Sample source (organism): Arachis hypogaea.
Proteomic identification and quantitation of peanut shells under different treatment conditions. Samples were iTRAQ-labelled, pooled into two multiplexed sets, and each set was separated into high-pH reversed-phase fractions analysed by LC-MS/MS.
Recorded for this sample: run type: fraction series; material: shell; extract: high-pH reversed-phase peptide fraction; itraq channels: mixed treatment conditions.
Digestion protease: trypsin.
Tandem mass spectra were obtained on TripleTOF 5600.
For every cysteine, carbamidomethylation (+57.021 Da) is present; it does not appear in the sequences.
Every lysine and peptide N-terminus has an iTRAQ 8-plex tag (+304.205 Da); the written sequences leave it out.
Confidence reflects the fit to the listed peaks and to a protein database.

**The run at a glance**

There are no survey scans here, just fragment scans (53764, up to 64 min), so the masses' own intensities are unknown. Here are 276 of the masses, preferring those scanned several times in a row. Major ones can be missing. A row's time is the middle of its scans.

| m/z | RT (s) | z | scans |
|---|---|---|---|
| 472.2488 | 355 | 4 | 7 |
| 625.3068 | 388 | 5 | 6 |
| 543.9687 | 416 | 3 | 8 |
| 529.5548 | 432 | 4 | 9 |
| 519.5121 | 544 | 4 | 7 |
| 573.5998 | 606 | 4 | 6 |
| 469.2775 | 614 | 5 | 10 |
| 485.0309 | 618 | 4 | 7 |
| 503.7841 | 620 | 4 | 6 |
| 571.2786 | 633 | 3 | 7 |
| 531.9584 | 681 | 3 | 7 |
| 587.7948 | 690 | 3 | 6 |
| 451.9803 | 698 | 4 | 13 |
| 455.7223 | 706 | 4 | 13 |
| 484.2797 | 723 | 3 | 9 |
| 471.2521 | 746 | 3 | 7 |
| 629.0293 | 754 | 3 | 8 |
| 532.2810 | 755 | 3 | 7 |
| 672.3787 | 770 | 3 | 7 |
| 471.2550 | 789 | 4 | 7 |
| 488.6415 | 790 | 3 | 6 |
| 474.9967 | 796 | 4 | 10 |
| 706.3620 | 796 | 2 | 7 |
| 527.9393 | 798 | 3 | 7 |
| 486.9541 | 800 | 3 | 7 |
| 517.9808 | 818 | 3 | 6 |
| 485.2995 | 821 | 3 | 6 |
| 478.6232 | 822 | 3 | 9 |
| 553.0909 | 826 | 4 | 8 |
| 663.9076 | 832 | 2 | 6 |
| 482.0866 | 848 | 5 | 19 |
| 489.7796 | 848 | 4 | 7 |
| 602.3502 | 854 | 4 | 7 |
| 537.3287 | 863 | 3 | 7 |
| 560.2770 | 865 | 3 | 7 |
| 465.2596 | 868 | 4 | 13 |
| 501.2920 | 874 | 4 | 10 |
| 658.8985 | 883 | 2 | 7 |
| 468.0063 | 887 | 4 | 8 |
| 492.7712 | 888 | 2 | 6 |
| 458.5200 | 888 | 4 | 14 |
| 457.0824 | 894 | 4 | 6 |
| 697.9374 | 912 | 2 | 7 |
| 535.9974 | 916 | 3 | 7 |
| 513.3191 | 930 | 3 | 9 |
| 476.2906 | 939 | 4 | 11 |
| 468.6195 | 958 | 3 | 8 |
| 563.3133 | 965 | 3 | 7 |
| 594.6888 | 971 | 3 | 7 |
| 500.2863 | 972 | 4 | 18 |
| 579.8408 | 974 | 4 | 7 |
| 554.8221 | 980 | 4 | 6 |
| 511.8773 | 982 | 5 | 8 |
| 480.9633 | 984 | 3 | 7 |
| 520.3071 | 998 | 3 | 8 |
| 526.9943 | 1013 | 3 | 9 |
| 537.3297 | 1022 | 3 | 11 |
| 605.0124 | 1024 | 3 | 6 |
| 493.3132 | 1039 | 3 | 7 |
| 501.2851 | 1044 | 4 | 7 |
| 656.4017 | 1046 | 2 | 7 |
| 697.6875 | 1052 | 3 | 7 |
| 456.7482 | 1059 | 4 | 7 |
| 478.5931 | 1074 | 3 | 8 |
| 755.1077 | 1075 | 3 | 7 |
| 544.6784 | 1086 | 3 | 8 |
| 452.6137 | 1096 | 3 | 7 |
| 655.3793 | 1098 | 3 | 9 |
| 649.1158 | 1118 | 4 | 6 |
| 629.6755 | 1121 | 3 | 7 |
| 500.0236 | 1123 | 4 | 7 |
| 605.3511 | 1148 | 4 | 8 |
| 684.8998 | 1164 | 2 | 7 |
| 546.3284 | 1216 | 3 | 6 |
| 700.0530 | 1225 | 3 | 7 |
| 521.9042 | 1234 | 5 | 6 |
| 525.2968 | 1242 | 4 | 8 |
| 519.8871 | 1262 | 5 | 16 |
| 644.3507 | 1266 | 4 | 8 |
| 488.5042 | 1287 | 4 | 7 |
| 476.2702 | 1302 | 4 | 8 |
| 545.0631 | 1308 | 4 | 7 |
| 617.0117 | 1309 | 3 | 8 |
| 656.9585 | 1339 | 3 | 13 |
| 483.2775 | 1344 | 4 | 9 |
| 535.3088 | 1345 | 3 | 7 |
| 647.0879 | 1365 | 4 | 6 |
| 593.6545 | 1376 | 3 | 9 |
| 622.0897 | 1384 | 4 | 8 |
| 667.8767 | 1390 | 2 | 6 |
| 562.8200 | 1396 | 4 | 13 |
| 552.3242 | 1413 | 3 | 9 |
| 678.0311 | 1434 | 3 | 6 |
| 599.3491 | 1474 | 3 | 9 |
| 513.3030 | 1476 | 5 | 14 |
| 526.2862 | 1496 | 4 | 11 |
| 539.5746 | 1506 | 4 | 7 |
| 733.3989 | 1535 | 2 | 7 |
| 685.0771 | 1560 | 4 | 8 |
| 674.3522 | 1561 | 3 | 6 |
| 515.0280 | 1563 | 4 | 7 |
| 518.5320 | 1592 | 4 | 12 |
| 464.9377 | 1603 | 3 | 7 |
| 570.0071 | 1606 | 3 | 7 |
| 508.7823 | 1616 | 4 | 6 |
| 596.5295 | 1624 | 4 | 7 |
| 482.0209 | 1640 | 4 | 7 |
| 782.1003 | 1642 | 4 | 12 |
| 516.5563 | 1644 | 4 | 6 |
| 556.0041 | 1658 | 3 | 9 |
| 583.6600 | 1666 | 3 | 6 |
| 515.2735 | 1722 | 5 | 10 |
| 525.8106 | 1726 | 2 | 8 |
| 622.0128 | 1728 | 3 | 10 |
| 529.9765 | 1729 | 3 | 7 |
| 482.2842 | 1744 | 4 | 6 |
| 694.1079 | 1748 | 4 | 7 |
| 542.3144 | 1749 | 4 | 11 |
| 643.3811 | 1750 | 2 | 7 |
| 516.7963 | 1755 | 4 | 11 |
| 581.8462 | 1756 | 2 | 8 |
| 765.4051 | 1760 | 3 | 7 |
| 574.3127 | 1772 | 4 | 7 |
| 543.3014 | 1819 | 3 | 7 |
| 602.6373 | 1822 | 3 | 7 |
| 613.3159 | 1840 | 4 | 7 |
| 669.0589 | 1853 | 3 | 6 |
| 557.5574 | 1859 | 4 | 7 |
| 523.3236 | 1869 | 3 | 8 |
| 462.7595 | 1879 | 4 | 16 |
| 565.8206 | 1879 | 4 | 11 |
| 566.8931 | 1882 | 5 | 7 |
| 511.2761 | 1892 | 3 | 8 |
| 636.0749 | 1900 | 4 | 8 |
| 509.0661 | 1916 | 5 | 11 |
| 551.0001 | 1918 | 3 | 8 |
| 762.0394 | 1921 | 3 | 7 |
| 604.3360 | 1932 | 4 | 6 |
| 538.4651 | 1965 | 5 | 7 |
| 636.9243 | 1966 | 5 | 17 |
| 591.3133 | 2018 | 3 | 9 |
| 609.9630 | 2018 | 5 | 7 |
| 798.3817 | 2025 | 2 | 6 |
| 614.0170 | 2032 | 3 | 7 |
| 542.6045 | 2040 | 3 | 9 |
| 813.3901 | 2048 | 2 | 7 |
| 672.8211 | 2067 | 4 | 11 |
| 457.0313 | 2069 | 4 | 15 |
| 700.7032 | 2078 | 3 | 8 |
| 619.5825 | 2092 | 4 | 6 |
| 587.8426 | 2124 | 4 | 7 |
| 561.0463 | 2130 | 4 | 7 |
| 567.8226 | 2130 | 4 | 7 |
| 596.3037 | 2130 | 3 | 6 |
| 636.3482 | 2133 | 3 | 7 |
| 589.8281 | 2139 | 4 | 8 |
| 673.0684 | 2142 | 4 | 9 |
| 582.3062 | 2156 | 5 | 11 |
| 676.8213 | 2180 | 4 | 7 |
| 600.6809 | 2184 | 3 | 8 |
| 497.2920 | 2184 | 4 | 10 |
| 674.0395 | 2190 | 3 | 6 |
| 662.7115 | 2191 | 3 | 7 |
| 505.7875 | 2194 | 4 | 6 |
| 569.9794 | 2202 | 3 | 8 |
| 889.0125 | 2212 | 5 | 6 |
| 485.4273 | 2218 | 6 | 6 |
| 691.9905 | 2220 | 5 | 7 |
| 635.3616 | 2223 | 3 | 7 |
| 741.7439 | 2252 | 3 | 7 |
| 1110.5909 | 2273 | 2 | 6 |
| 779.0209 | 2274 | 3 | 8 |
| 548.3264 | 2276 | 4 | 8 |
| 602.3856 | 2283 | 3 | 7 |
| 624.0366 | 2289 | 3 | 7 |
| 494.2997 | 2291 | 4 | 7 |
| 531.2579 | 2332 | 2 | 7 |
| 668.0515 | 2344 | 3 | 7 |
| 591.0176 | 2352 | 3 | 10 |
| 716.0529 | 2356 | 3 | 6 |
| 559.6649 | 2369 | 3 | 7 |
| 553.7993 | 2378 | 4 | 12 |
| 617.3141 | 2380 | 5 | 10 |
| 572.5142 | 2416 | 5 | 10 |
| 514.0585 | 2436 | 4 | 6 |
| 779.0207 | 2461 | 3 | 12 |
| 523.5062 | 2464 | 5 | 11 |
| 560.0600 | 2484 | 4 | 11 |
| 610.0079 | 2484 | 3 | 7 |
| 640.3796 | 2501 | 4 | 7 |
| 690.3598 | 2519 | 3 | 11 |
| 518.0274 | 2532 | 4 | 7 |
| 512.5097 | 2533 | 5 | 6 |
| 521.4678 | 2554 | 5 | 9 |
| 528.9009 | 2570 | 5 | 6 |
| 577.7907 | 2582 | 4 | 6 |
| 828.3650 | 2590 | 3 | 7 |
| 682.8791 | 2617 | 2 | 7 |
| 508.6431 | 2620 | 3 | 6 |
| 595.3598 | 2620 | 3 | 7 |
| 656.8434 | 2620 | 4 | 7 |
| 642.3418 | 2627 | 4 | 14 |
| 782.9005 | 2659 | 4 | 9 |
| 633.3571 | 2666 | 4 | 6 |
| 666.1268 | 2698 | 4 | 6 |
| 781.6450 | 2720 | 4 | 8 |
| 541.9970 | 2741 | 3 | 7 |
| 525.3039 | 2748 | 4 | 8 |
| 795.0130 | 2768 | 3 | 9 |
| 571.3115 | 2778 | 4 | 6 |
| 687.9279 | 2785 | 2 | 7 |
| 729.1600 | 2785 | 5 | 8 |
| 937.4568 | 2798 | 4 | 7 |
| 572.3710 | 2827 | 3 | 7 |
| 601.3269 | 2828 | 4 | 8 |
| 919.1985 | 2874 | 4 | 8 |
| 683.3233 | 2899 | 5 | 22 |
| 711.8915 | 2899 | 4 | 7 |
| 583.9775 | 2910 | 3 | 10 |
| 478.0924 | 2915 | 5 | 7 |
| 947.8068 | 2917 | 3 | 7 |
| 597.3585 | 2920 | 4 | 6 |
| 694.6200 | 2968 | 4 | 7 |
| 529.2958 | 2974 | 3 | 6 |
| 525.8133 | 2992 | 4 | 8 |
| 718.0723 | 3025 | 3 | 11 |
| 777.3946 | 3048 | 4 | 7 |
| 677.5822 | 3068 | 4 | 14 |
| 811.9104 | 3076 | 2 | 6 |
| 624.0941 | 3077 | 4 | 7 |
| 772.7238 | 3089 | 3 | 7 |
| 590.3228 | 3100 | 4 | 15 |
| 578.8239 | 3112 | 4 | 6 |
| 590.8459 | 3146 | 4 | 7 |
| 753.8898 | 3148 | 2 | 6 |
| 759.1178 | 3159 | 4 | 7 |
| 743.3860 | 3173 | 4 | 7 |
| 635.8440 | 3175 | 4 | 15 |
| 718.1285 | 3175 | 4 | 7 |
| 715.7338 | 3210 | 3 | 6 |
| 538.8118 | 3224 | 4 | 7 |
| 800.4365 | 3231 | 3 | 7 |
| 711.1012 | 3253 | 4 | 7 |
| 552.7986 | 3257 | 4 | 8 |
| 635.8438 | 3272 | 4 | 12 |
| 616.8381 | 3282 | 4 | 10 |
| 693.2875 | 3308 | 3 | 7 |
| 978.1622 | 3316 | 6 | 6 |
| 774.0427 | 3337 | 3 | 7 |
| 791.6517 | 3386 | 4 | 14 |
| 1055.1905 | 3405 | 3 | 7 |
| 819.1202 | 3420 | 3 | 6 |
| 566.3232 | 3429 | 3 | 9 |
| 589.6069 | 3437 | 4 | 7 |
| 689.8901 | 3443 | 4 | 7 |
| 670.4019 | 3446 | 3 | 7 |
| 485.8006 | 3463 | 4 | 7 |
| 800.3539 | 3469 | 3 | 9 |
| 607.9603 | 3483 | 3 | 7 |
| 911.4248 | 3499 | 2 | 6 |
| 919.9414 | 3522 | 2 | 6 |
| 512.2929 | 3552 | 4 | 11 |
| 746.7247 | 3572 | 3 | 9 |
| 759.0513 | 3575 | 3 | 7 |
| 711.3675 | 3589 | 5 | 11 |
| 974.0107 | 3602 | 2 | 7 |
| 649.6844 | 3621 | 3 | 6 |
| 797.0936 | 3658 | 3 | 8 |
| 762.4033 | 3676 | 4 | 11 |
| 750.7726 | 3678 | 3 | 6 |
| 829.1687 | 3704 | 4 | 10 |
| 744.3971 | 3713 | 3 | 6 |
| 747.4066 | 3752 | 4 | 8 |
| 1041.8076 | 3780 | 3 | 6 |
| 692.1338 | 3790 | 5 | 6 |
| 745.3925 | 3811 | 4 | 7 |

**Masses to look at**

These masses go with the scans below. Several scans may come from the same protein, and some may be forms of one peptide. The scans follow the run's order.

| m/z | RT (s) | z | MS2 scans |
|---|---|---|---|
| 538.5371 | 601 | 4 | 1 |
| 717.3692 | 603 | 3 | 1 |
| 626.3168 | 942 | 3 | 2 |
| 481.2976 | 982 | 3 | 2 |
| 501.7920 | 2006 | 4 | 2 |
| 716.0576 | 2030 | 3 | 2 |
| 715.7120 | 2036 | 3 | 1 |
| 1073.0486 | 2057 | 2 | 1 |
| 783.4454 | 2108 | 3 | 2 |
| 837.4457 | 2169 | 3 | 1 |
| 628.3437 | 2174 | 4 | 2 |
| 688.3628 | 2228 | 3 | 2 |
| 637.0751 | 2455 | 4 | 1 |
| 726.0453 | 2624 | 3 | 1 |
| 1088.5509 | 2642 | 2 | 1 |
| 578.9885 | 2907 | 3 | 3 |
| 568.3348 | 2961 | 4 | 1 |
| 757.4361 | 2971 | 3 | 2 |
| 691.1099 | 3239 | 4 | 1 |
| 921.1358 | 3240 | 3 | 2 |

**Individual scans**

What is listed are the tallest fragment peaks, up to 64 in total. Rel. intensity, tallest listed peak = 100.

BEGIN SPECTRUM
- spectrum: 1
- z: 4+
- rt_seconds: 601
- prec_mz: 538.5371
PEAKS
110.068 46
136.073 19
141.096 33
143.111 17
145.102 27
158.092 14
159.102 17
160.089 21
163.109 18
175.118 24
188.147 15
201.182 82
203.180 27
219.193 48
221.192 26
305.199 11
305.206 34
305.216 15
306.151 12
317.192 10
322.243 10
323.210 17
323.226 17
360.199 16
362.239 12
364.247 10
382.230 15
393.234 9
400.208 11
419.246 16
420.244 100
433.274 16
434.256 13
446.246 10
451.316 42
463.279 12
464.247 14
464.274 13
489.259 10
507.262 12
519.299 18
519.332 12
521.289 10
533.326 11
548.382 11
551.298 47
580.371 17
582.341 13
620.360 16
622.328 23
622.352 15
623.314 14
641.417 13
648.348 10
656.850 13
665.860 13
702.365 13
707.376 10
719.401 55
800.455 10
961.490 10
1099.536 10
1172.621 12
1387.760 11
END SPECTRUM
Peptide matches:
1) DVESSRPPGTTPASFAAR as its M+1 isotope [99%]
Source protein: SAM domain-containing protein (Ahy_A05g025447, A0A445D8Q7)
Peak labels:
  175.118 y1
  317.192 y3
  159.102 y3 2+
  551.298 y5
  622.328 y6
  360.199 y7 2+
  420.244 b1
  519.299 b2
  648.348 b3
  1172.621 b8
  665.860 b10 2+
  158.092 y1-NH3
  702.365 y7-NH3
  961.490 b6-NH3
  656.850 b10-H2O 2+
  707.376 b11-H2O 2+
  620.360 a3

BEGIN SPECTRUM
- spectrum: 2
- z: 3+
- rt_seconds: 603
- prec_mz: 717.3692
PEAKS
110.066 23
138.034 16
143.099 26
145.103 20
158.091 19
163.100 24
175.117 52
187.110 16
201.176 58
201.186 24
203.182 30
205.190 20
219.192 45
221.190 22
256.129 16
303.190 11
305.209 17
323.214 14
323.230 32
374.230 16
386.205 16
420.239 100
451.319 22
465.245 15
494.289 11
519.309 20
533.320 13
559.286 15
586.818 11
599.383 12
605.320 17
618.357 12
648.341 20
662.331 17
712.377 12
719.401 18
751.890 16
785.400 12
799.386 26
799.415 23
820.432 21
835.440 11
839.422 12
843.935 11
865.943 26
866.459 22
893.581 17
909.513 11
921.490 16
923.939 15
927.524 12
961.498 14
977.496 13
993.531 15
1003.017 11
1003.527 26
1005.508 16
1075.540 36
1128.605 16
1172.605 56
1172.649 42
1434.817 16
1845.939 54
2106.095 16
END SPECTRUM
Peptide matches:
1) DVESSRPPGTTPASFAAR [99%]
Source protein: SAM domain-containing protein (Ahy_A05g025447, A0A445D8Q7)
Peak labels:
  175.117 y1
  820.432 y8
  921.490 y9
  1075.540 y11
  751.890 y15 2+
  865.943 y17 2+
  420.239 b1
  519.309 b2
  648.341 b3
  1172.605 b8
  586.818 b8 2+
  843.935 b14 2+
  158.091 y1-NH3
  961.498 b6-NH3
  256.129 internal PGT

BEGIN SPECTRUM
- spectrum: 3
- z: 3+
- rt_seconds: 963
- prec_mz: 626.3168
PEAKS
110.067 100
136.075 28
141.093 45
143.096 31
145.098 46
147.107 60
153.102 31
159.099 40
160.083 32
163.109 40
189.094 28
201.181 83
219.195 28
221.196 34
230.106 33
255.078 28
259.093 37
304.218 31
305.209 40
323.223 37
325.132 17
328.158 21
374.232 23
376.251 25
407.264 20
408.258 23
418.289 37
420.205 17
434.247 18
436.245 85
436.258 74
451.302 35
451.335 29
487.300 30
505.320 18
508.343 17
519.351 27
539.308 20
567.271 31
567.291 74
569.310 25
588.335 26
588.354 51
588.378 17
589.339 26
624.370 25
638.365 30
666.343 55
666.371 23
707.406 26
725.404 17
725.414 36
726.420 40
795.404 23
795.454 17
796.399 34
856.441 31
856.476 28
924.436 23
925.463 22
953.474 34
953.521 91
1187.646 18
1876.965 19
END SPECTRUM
Peptide matches:
1) MMVEEPMHTQIAR [99%]
Source protein: mitogen-activated protein kinase kinase (Ahy_B03g065495, A0A445A1Y5)
Peak labels:
  487.300 y4
  588.354 y5
  725.404 y6
  856.441 y7
  436.258 b1
  567.291 b2
  666.371 b3
  795.404 b4
  924.436 b5
  707.406 y6-H2O
  420.205 y7-NH3 2+
  408.258 a1
  539.308 a2
  638.365 a3

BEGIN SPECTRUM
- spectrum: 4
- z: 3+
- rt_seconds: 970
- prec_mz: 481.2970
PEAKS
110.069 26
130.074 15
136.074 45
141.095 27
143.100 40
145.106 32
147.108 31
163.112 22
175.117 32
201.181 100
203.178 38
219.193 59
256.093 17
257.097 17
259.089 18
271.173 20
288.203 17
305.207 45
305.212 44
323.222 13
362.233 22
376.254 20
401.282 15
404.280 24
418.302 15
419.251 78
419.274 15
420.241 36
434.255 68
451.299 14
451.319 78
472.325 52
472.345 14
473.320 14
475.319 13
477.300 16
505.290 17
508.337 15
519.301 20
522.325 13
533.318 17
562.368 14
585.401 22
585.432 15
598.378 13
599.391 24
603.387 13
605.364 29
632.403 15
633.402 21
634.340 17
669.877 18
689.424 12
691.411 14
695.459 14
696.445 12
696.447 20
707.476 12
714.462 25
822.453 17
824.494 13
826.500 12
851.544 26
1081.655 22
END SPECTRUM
Peptide matches: no peptide assigned

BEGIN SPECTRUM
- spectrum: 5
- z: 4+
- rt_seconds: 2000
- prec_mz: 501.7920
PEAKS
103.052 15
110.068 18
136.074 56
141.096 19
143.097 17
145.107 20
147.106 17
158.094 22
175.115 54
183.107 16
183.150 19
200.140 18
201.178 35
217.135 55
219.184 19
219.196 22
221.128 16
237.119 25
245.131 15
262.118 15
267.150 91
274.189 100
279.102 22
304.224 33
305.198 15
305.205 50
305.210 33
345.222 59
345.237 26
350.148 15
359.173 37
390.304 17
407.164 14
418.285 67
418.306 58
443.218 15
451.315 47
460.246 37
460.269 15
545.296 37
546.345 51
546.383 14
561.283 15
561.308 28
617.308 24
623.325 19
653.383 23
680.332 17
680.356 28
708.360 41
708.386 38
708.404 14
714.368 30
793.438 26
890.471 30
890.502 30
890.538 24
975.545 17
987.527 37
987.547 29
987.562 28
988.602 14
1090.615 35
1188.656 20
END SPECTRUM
Peptide matches:
1) IQPFNLPPLGPHDVR [99%]
Source protein: Enoyl reductase (ER) domain-containing protein (Ahy_A05g022070, A0A445CZE9)
Peak labels:
  274.189 y2
  623.325 y5
  680.356 y6
  793.438 y7
  890.471 y8
  987.547 y9
  418.306 b1
  546.345 b2
  158.094 y1-NH3
  390.304 a1

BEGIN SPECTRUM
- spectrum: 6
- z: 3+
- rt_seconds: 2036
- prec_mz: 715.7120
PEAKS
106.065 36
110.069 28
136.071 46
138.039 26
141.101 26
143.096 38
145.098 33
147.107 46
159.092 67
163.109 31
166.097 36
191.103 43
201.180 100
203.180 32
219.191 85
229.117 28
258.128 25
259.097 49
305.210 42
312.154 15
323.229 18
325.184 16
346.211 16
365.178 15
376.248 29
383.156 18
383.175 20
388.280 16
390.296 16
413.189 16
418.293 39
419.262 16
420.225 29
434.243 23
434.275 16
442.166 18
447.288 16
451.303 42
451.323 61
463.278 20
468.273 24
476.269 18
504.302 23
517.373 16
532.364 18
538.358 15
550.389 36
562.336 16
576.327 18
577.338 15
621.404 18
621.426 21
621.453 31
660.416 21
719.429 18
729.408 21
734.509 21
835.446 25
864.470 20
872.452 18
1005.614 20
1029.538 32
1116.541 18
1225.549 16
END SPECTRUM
Peptide matches:
1) AAEGSDEGFGWIAVK [99%]
Source protein: Cupin type-1 domain-containing protein (Ahy_B06g081675, A0A444YLR8)
Peak labels:
  451.323 y1
  550.389 y2
  621.426 y3
  734.509 y4
  376.248 b1
  447.288 b2
  576.327 b3
  1225.549 b10
  159.092 imm W

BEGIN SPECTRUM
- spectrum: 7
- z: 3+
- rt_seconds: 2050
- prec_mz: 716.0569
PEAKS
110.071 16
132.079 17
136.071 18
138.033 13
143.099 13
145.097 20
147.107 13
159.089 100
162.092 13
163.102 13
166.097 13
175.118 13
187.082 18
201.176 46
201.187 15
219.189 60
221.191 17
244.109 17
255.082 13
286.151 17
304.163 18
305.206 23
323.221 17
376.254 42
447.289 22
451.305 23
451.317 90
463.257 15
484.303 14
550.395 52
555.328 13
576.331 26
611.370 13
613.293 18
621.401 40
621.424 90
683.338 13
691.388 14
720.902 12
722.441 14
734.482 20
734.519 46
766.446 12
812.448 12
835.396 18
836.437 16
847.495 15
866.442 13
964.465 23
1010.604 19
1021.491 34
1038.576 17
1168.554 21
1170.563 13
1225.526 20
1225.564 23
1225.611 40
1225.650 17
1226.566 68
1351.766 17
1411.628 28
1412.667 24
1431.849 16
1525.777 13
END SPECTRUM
Peptide matches:
1) AAEGSDEGFGWIAVK as its M+1 isotope [99%]
Source protein: Cupin type-1 domain-containing protein (Ahy_B06g081675, A0A444YLR8)
Peak labels:
  451.317 y1
  550.395 y2
  621.424 y3
  734.519 y4
  376.254 b1
  447.289 b2
  576.331 b3
  835.396 b6
  964.465 b7
  1021.491 b8
  1168.554 b9
  1225.564 b10
  1411.628 b11
  1226.566 b10 isotope

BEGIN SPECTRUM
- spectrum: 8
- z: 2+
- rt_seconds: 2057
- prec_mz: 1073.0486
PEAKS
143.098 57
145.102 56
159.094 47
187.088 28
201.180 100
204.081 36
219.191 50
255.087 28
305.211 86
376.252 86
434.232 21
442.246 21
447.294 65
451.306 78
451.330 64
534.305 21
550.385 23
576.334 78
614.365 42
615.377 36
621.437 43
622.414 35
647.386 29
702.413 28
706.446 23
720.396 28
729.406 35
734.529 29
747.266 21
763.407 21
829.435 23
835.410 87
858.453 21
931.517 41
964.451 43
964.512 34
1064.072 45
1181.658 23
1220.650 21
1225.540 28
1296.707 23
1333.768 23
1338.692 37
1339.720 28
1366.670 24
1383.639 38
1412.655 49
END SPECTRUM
Same neutral mass as scan 6, in a different charge state and at about the same time. The peaks in common include that scan's b1, b2, b3, b10 and y2.
Peptide matches:
1) AAEGSDEGFGWIAVK [99%]
Source protein: Cupin type-1 domain-containing protein (Ahy_B06g081675, A0A444YLR8)
Peak labels:
  550.385 y2
  376.252 b1
  447.294 b2
  576.334 b3
  720.396 b5
  835.410 b6
  964.451 b7
  1225.540 b10
  1064.072 precursor-H2O 2+
  159.094 imm W

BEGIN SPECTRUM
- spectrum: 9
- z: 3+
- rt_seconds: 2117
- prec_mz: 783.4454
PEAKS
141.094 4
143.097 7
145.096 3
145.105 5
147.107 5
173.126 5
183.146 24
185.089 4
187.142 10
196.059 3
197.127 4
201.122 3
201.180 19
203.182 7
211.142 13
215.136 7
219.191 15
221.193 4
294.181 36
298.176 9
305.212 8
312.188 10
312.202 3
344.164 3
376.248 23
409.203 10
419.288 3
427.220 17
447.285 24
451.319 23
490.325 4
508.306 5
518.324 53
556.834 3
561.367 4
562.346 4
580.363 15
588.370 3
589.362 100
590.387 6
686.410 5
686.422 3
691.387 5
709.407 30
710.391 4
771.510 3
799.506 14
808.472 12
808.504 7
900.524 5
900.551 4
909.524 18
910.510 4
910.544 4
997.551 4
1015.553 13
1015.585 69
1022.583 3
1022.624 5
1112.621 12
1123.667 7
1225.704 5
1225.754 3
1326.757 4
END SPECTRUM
Peptide matches:
1) AAAAPLTDPITLTVEEK [99%]
Source protein: Coatomer subunit delta (Ahy_A09g041969, A0A445BEC7)
Peak labels:
  451.319 y1
  580.363 y2
  709.407 y3
  808.472 y4
  909.524 y5
  1022.624 y6
  1123.667 y7
  376.248 b1
  447.285 b2
  518.324 b3
  589.362 b4
  686.410 b5
  799.506 b6
  900.551 b7
  1015.585 b8
  1112.621 b9
  1225.704 b10
  1326.757 b11
  562.346 y2-H2O
  691.387 y3-H2O
  997.551 b8-H2O
  419.288 a2
  490.325 a3
  561.367 a4
  771.510 a6
  201.122 internal TV
  211.142 internal PL
  427.220 internal PLTD
  305.212 tag ion

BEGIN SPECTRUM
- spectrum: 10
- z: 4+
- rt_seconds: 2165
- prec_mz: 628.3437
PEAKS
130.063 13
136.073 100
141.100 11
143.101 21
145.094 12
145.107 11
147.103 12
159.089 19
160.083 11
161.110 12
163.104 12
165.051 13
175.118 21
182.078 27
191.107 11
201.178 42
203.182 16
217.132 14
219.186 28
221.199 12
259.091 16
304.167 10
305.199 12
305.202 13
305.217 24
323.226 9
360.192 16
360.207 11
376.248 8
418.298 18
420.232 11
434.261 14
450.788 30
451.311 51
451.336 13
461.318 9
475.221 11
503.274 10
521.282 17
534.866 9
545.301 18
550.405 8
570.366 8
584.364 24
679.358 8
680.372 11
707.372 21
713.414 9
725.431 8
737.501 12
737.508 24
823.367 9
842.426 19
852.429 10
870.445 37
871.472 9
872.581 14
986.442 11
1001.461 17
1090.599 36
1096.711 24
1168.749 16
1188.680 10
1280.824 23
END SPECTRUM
Peptide matches:
1) KYPVALPFYSNFDQGR [99%]
Source protein: mannosyl-glycoprotein endo-beta-N-acetylglucosaminidase (Ahy_B07g088062, A0A444YDK8)
Peak labels:
  175.118 y1
  475.221 y4
  823.367 y7
  986.442 y8
  737.508 b1
  450.788 b2 2+
  1096.711 b4
  584.364 b5 2+
  1280.824 b6
  872.581 a2

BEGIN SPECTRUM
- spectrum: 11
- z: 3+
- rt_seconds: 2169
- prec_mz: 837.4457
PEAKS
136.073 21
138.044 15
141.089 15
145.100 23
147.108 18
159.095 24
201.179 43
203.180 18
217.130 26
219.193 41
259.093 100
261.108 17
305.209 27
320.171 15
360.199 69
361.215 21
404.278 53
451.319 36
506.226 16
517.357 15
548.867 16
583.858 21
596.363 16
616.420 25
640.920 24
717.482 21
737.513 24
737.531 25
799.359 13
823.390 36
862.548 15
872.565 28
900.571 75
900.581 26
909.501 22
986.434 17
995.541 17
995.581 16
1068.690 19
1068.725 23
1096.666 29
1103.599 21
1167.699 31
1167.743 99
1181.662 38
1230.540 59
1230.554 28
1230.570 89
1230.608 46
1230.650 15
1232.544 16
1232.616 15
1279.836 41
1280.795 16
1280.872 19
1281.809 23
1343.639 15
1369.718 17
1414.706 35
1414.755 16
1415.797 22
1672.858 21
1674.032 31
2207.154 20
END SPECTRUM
Peptide matches:
1) KYPVALPFYSNFDQGR [90%]
Source protein: mannosyl-glycoprotein endo-beta-N-acetylglucosaminidase (Ahy_B07g088062, A0A444YDK8)
Peak labels:
  360.199 y3
  986.434 y8
  1230.554 y10
  1343.639 y11
  737.513 b1
  900.581 b2
  1167.743 b5
  640.920 b6 2+
  136.073 imm Y

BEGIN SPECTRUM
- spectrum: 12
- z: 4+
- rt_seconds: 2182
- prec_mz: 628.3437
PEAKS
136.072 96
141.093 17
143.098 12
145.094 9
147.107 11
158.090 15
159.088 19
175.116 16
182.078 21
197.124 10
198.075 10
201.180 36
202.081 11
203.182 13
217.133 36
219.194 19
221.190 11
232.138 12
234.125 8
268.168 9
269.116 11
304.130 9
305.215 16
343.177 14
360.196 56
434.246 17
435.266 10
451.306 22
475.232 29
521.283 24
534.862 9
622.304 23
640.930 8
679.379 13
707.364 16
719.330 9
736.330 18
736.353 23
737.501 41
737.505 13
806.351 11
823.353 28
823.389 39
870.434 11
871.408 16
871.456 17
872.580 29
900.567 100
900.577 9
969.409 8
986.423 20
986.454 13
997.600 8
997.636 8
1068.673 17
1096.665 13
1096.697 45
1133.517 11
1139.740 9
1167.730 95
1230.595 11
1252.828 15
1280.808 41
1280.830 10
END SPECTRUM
The same precursor as scan 10 and at about the same time. The peaks in common include scan 10's b1, b4, b6, y1, y4, y7 and y8.
Peptide matches:
1) KYPVALPFYSNFDQGR [99%]
Source protein: mannosyl-glycoprotein endo-beta-N-acetylglucosaminidase (Ahy_B07g088062, A0A444YDK8)
Peak labels:
  175.116 y1
  232.138 y2
  360.196 y3
  475.232 y4
  622.304 y5
  736.330 y6
  823.353 y7
  986.423 y8
  1133.517 y9
  737.505 b1
  900.577 b2
  997.636 b3
  1096.697 b4
  1167.730 b5
  1280.808 b6
  158.090 y1-NH3
  343.177 y3-NH3
  806.351 y7-NH3
  969.409 y8-NH3
  872.580 a2
  136.072 imm Y

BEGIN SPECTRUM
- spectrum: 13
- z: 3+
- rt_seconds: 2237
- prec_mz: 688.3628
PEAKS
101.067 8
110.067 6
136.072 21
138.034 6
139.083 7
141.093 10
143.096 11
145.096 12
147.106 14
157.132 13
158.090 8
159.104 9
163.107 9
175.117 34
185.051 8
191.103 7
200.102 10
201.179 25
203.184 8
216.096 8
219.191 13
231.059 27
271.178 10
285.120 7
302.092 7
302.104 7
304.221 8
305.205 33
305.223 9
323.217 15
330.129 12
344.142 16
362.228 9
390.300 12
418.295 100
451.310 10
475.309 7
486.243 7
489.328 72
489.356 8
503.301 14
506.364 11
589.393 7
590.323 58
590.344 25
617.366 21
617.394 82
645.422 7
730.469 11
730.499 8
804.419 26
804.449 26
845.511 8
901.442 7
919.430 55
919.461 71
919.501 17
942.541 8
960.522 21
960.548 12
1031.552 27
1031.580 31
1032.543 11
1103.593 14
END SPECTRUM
Peptide matches:
1) IAQLN[Deamidated]DAIDDVSSQLR [98%]
Source protein: Localized to the inner membrane of the chloroplast (Ahy_A07g034901, A0A445CD23)
Peak labels:
  175.117 y1
  503.301 y4
  590.323 y5
  804.419 y7
  919.461 y8
  1032.543 y9
  418.295 b1
  489.328 b2
  617.394 b3
  730.469 b4
  845.511 b5
  960.522 b6
  1031.580 b7
  158.090 y1-NH3
  271.178 y2-NH3
  901.442 y8-H2O
  390.300 a1
  589.393 a3
  200.102 internal AQ
  216.096 internal SQ
  231.059 internal N[Deamidated]D
  330.129 internal DDV
  344.142 internal LN[Deamidated]D

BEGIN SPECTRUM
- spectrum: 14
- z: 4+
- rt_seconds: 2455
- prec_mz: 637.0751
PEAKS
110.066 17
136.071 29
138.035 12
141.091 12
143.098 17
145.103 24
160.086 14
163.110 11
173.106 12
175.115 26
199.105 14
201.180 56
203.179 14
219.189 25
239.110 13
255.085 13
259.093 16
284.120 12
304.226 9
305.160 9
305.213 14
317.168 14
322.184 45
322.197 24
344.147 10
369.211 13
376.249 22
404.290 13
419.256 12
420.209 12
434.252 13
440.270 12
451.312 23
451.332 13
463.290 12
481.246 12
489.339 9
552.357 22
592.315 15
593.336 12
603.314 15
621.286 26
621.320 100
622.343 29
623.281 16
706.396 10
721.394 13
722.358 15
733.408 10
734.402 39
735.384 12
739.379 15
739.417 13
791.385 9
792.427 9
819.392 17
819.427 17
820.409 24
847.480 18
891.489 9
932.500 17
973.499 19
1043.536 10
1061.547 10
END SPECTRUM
Peptide matches:
1) EASFYAASESGFDDLVTK [90%]
Source protein: Uncharacterized protein (Ahy_A05g021782, A0A445CYB3)
Peak labels:
  451.312 y1
  552.357 y2
  440.270 y5 2+
  434.252 b1
  592.315 b3
  739.379 b4
  973.499 b6
  136.071 imm Y

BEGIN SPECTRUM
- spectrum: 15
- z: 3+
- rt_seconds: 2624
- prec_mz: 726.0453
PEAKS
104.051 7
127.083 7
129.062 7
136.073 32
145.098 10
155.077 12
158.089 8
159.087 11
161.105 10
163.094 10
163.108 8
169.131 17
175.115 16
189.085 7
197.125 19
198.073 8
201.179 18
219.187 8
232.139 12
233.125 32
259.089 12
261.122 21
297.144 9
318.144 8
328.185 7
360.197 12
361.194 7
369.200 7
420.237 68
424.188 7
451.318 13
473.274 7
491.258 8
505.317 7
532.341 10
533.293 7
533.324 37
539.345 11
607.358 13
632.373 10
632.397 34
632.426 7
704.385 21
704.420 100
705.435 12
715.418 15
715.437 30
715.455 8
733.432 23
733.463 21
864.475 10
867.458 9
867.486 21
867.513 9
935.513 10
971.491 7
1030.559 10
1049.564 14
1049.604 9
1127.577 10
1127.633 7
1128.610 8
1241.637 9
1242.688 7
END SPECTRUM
Peptide matches:
1) DLVTMAGGPYYPVYLGR [99%]
Source protein: Peroxidase (Ahy_B06g085187, A0A444YTT6)
Peak labels:
  232.139 y2
  607.358 y5
  704.420 y6
  867.486 y7
  1127.577 y9
  1241.637 y11
  420.237 b1
  533.324 b2
  632.397 b3
  733.432 b4
  864.475 b5
  935.513 b6
  1049.564 b8
  158.089 y1-NH3
  491.258 y4-NH3
  715.437 b4-H2O
  1128.610 b9-H2O
  261.122 internal PY
  318.144 internal GPY
  424.188 internal PYY
  473.274 internal PVYL
  104.051 imm M
  136.073 imm Y

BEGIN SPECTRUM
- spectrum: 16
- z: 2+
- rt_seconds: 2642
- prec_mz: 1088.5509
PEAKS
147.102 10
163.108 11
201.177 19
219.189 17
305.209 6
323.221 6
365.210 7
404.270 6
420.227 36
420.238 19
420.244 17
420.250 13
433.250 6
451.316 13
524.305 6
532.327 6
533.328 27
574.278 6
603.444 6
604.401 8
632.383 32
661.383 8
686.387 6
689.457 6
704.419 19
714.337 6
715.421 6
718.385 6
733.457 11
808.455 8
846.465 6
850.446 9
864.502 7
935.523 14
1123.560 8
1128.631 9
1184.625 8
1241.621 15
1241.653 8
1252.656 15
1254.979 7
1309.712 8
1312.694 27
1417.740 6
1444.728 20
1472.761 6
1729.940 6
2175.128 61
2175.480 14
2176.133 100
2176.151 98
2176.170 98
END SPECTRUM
Same neutral mass as scan 15, at another charge and at about the same time. Recurring here: scan 15's b1, b2, b3, b6, y6 and y11.
Peptide matches:
1) DLVTMAGGPYYPVYLGR [90%]
Source protein: Peroxidase (Ahy_B06g085187, A0A444YTT6)
Peak labels:
  704.419 y6
  1184.625 y10
  1241.621 y11
  1312.694 y12
  420.238 b1
  533.328 b2
  632.383 b3
  733.457 b4
  864.502 b5
  935.523 b6
  1309.712 b10
  1472.761 b11
  850.446 y7-NH3
  715.421 b4-H2O
  846.465 b5-H2O
  1128.631 b9-H2O
  604.401 a3
  2176.151 precursor
  433.250 internal VYLG

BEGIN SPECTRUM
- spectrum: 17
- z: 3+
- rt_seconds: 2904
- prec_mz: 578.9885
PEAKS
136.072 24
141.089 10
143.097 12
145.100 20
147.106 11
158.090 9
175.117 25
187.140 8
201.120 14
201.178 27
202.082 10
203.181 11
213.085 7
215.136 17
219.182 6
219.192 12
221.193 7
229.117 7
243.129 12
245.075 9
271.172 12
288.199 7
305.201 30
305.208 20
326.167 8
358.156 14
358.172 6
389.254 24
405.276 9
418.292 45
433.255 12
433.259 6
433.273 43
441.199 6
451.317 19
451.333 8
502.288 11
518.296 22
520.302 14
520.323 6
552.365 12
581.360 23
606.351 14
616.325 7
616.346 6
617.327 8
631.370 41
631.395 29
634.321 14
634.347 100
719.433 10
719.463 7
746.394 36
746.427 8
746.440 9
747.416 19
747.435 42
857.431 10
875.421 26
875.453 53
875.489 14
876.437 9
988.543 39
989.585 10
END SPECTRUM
Peptide matches:
1) QSNILEDLETLR [99%]
Source protein: Coatomer subunit delta (Ahy_A09g041969, A0A445BEC7)
Peak labels:
  175.117 y1
  288.199 y2
  389.254 y3
  518.296 y4
  631.370 y5
  746.394 y6
  875.453 y7
  988.543 y8
  433.273 b1
  520.302 b2
  634.347 b3
  747.435 b4
  158.090 y1-NH3
  271.172 y2-NH3
  857.431 y7-H2O
  502.288 b2-H2O
  616.325 b3-H2O
  617.327 b3-NH3
  405.276 a1
  606.351 a3
  719.433 a4
  202.082 internal SN

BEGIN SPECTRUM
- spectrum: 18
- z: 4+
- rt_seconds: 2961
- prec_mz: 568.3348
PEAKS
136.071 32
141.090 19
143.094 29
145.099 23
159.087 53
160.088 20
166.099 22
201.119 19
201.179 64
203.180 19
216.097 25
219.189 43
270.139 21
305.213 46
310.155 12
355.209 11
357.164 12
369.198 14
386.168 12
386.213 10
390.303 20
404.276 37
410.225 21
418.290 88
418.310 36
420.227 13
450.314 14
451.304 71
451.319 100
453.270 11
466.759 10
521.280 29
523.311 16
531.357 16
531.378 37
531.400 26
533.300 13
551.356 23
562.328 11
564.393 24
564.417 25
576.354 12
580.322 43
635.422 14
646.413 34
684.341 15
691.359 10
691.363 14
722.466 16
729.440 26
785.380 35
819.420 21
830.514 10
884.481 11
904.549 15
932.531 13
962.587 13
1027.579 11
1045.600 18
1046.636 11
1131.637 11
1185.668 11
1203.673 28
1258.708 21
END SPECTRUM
Peptide matches:
1) LIDTTNTWVSLSAIK [90%]
Source protein: UTP--glucose-1-phosphate uridylyltransferase (Ahy_B02g058868, A0A445AFK9)
Peak labels:
  451.319 y1
  564.393 y2
  722.466 y4
  418.290 b1
  531.378 b2
  646.413 b3
  729.440 b4-H2O
  1045.600 b7-H2O
  390.303 a1
  305.213 tag ion

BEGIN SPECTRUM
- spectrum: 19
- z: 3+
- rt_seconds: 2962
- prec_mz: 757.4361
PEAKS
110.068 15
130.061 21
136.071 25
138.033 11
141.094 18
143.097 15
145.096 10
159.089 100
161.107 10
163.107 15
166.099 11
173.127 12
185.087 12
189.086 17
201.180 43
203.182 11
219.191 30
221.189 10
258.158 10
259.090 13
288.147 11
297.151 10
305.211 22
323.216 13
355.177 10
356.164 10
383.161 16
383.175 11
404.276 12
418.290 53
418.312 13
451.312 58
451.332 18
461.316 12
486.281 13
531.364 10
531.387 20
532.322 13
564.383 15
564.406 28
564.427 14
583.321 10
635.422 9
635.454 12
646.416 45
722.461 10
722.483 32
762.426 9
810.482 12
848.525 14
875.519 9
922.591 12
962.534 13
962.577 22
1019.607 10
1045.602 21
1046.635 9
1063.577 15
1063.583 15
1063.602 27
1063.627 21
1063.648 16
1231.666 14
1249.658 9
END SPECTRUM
Same neutral mass as scan 18, at another charge and at about the same time. Shared peaks include scan 18's b1, b2, b3, y1, y2 and y4.
Peptide matches:
1) LIDTTNTWVSLSAIK [99%]
Source protein: UTP--glucose-1-phosphate uridylyltransferase (Ahy_B02g058868, A0A445AFK9)
Peak labels:
  451.312 y1
  564.406 y2
  635.422 y3
  722.461 y4
  922.591 y6
  762.426 y11 2+
  418.290 b1
  531.387 b2
  646.416 b3
  962.534 b6
  1063.602 b7
  1249.658 b8
  1045.602 b7-H2O
  1231.666 b8-H2O
  159.089 imm W
  305.211 tag ion

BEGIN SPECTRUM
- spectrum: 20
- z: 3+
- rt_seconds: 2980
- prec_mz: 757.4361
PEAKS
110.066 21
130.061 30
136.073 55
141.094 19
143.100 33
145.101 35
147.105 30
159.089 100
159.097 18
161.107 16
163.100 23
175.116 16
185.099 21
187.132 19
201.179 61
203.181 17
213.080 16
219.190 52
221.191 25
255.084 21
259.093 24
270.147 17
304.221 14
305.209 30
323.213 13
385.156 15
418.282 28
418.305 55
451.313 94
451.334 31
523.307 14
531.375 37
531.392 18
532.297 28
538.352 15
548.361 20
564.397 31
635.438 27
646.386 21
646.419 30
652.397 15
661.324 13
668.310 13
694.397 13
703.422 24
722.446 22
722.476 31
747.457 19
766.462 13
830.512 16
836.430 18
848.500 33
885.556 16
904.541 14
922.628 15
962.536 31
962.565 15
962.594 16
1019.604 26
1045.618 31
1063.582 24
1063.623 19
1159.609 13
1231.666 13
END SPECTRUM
The same precursor as scan 19 and at about the same time. The peaks in common include that scan's b2, b3, b6, b7, y1, y2 and y4.
Peptide matches:
1) LIDTTNTWVSLSAIK [99%]
Source protein: UTP--glucose-1-phosphate uridylyltransferase (Ahy_B02g058868, A0A445AFK9)
Peak labels:
  451.313 y1
  564.397 y2
  635.438 y3
  722.476 y4
  418.282 y5 2+
  531.375 b2
  646.419 b3
  747.457 b4
  848.500 b5
  962.536 b6
  1063.582 b7
  646.386 y9-NH3 2+
  1231.666 b8-H2O
  305.209 tag ion

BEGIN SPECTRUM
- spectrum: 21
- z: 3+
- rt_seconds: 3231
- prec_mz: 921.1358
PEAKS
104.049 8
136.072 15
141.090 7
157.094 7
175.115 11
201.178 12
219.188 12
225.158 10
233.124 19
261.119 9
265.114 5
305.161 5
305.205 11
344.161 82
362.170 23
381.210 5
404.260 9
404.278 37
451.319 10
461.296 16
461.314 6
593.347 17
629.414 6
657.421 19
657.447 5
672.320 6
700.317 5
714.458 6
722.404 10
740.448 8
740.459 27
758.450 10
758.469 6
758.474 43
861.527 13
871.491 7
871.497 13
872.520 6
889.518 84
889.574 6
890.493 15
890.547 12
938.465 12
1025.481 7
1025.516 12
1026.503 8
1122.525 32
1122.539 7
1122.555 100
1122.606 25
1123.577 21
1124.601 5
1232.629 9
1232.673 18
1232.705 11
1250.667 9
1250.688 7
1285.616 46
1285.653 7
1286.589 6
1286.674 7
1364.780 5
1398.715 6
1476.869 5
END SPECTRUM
Peptide matches:
1) VGPVTMPYTLLYPSSEEGLTFR [99%]
Source protein: Lipoxygenase (Ahy_A09g046047, A0A445BNU6)
Peak labels:
  593.347 y5
  938.465 y8
  1025.481 y9
  1122.539 y10
  1285.616 y11
  1398.715 y12
  404.278 b1
  461.296 b2
  657.421 b4
  758.469 b5
  889.518 b6
  1250.667 b9
  1476.869 b11
  305.161 y2-NH3
  740.459 b5-H2O
  871.497 b6-H2O
  1232.673 b9-H2O
  344.161 internal PYT-H2O
  362.170 internal PYT

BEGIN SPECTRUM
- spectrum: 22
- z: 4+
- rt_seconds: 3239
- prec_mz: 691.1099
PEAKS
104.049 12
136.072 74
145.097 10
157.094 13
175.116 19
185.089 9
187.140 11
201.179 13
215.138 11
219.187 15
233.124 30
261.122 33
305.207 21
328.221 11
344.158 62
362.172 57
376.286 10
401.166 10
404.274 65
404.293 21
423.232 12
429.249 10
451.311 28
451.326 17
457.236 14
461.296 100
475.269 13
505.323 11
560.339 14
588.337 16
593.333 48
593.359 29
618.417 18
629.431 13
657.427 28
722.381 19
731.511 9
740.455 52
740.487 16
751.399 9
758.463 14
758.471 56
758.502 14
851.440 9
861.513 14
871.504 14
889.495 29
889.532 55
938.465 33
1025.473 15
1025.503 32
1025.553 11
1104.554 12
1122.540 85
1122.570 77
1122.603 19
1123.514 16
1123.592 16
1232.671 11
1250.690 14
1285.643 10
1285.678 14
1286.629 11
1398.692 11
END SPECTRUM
Same neutral mass as scan 21, in a different charge state and at about the same time. The peaks in common include that scan's b4, b5, b9, y5, y8, y9, y10 and y12.
Peptide matches:
1) VGPVTMPYTLLYPSSEEGLTFR [99%]
Source protein: Lipoxygenase (Ahy_A09g046047, A0A445BNU6)
Peak labels:
  175.116 y1
  423.232 y3
  593.333 y5
  722.381 y6
  851.440 y7
  938.465 y8
  1025.503 y9
  1122.540 y10
  1398.692 y12
  404.274 b1
  461.296 b2
  657.427 b4
  758.471 b5
  889.495 b6
  1250.690 b9
  740.455 b5-H2O
  871.504 b6-H2O
  1232.671 b9-H2O
  376.286 a1
  629.431 a4
  861.513 a6
  215.138 internal TL
  261.122 internal PY
  328.221 internal TLL
  344.158 internal PYT-H2O
  362.172 internal PYT
  401.166 internal PSSE
  588.337 internal PYTLL
  751.399 internal PYTLLY

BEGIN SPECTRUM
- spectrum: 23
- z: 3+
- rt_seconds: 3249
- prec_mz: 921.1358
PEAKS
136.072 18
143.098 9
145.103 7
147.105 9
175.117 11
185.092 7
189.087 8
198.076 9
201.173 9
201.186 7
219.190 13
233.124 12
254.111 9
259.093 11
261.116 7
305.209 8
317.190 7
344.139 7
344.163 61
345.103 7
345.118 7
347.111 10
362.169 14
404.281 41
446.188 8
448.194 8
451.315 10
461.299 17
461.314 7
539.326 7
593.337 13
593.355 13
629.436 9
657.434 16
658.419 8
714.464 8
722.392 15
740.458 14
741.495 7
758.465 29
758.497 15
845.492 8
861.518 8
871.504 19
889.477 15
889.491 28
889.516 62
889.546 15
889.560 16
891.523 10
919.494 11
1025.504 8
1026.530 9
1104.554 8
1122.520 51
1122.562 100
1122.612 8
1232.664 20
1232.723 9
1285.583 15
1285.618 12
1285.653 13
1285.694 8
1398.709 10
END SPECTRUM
Same precursor as scan 21 and at about the same time. Shared peaks include that scan's b4, b5, b6, y5, y9, y10, y11 and y12.
Peptide matches:
1) VGPVTMPYTLLYPSSEEGLTFR [99%]
Source protein: Lipoxygenase (Ahy_A09g046047, A0A445BNU6)
Peak labels:
  175.117 y1
  593.337 y5
  722.392 y6
  1025.504 y9
  1122.562 y10
  1285.618 y11
  1398.709 y12
  404.281 b1
  461.299 b2
  657.434 b4
  758.465 b5
  889.516 b6
  1104.554 y10-H2O
  740.458 b5-H2O
  871.504 b6-H2O
  1232.664 b9-H2O
  629.436 a4
  861.518 a6
  185.092 internal PS
  259.093 internal EE

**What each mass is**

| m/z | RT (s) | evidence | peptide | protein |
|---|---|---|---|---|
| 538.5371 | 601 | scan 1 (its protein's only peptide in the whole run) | DVESSRPPGTTPASFAAR as its M+1 isotope | SAM domain-containing protein (A0A445D8Q7) (rests on one peptide) |
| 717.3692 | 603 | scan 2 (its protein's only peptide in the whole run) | DVESSRPPGTTPASFAAR | SAM domain-containing protein (A0A445D8Q7) (rests on one peptide) |
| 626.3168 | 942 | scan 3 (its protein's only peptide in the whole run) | MMVEEPMHTQIAR | mitogen-activated protein kinase kinase (A0A445A1Y5) (rests on one peptide) |
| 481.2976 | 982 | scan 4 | unlabelled | - |
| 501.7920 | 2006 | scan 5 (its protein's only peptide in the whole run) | IQPFNLPPLGPHDVR | Enoyl reductase (ER) domain-containing protein (A0A445CZE9) (rests on one peptide) |
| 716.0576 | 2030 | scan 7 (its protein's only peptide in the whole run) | AAEGSDEGFGWIAVK as its M+1 isotope | Cupin type-1 domain-containing protein (A0A444YLR8) (rests on one peptide) |
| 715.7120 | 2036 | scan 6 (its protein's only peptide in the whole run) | AAEGSDEGFGWIAVK | Cupin type-1 domain-containing protein (A0A444YLR8) (rests on one peptide) |
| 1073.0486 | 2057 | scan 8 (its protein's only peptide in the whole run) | AAEGSDEGFGWIAVK | Cupin type-1 domain-containing protein (A0A444YLR8) (rests on one peptide) |
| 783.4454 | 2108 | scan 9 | AAAAPLTDPITLTVEEK | Coatomer subunit delta (A0A445BEC7) |
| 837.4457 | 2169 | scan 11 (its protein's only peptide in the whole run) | KYPVALPFYSNFDQGR | mannosyl-glycoprotein endo-beta-N-acetylglucosaminidase (A0A444YDK8) (rests on one peptide) |
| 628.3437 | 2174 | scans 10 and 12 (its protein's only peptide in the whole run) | KYPVALPFYSNFDQGR | mannosyl-glycoprotein endo-beta-N-acetylglucosaminidase (A0A444YDK8) (rests on one peptide) |
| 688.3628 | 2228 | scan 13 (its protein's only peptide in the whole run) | IAQLN[Deamidated]DAIDDVSSQLR | Localized to the inner membrane of the chloroplast (A0A445CD23) (rests on one peptide) |
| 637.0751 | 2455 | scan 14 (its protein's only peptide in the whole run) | EASFYAASESGFDDLVTK | Uncharacterized protein (A0A445CYB3) (rests on one peptide) |
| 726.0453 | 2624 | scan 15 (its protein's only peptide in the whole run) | DLVTMAGGPYYPVYLGR | Peroxidase (A0A444YTT6) (rests on one peptide) |
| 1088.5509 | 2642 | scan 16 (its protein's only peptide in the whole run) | DLVTMAGGPYYPVYLGR | Peroxidase (A0A444YTT6) (rests on one peptide) |
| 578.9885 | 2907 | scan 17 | QSNILEDLETLR | Coatomer subunit delta (A0A445BEC7) |
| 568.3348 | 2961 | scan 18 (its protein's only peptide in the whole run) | LIDTTNTWVSLSAIK | UTP--glucose-1-phosphate uridylyltransferase (A0A445AFK9) (rests on one peptide) |
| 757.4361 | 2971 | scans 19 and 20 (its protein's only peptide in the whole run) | LIDTTNTWVSLSAIK | UTP--glucose-1-phosphate uridylyltransferase (A0A445AFK9) (rests on one peptide) |
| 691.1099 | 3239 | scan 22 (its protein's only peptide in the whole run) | VGPVTMPYTLLYPSSEEGLTFR | Lipoxygenase (A0A445BNU6) (rests on one peptide) |
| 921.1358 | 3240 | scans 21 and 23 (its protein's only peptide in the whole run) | VGPVTMPYTLLYPSSEEGLTFR | Lipoxygenase (A0A445BNU6) (rests on one peptide) |

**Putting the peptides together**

- Scans 9 and 17: 2 peptides of Coatomer subunit delta (Ahy_A09g041969, A0A445BEC7). These scans cover residues 73-84 and 279-295 of its 529 residues.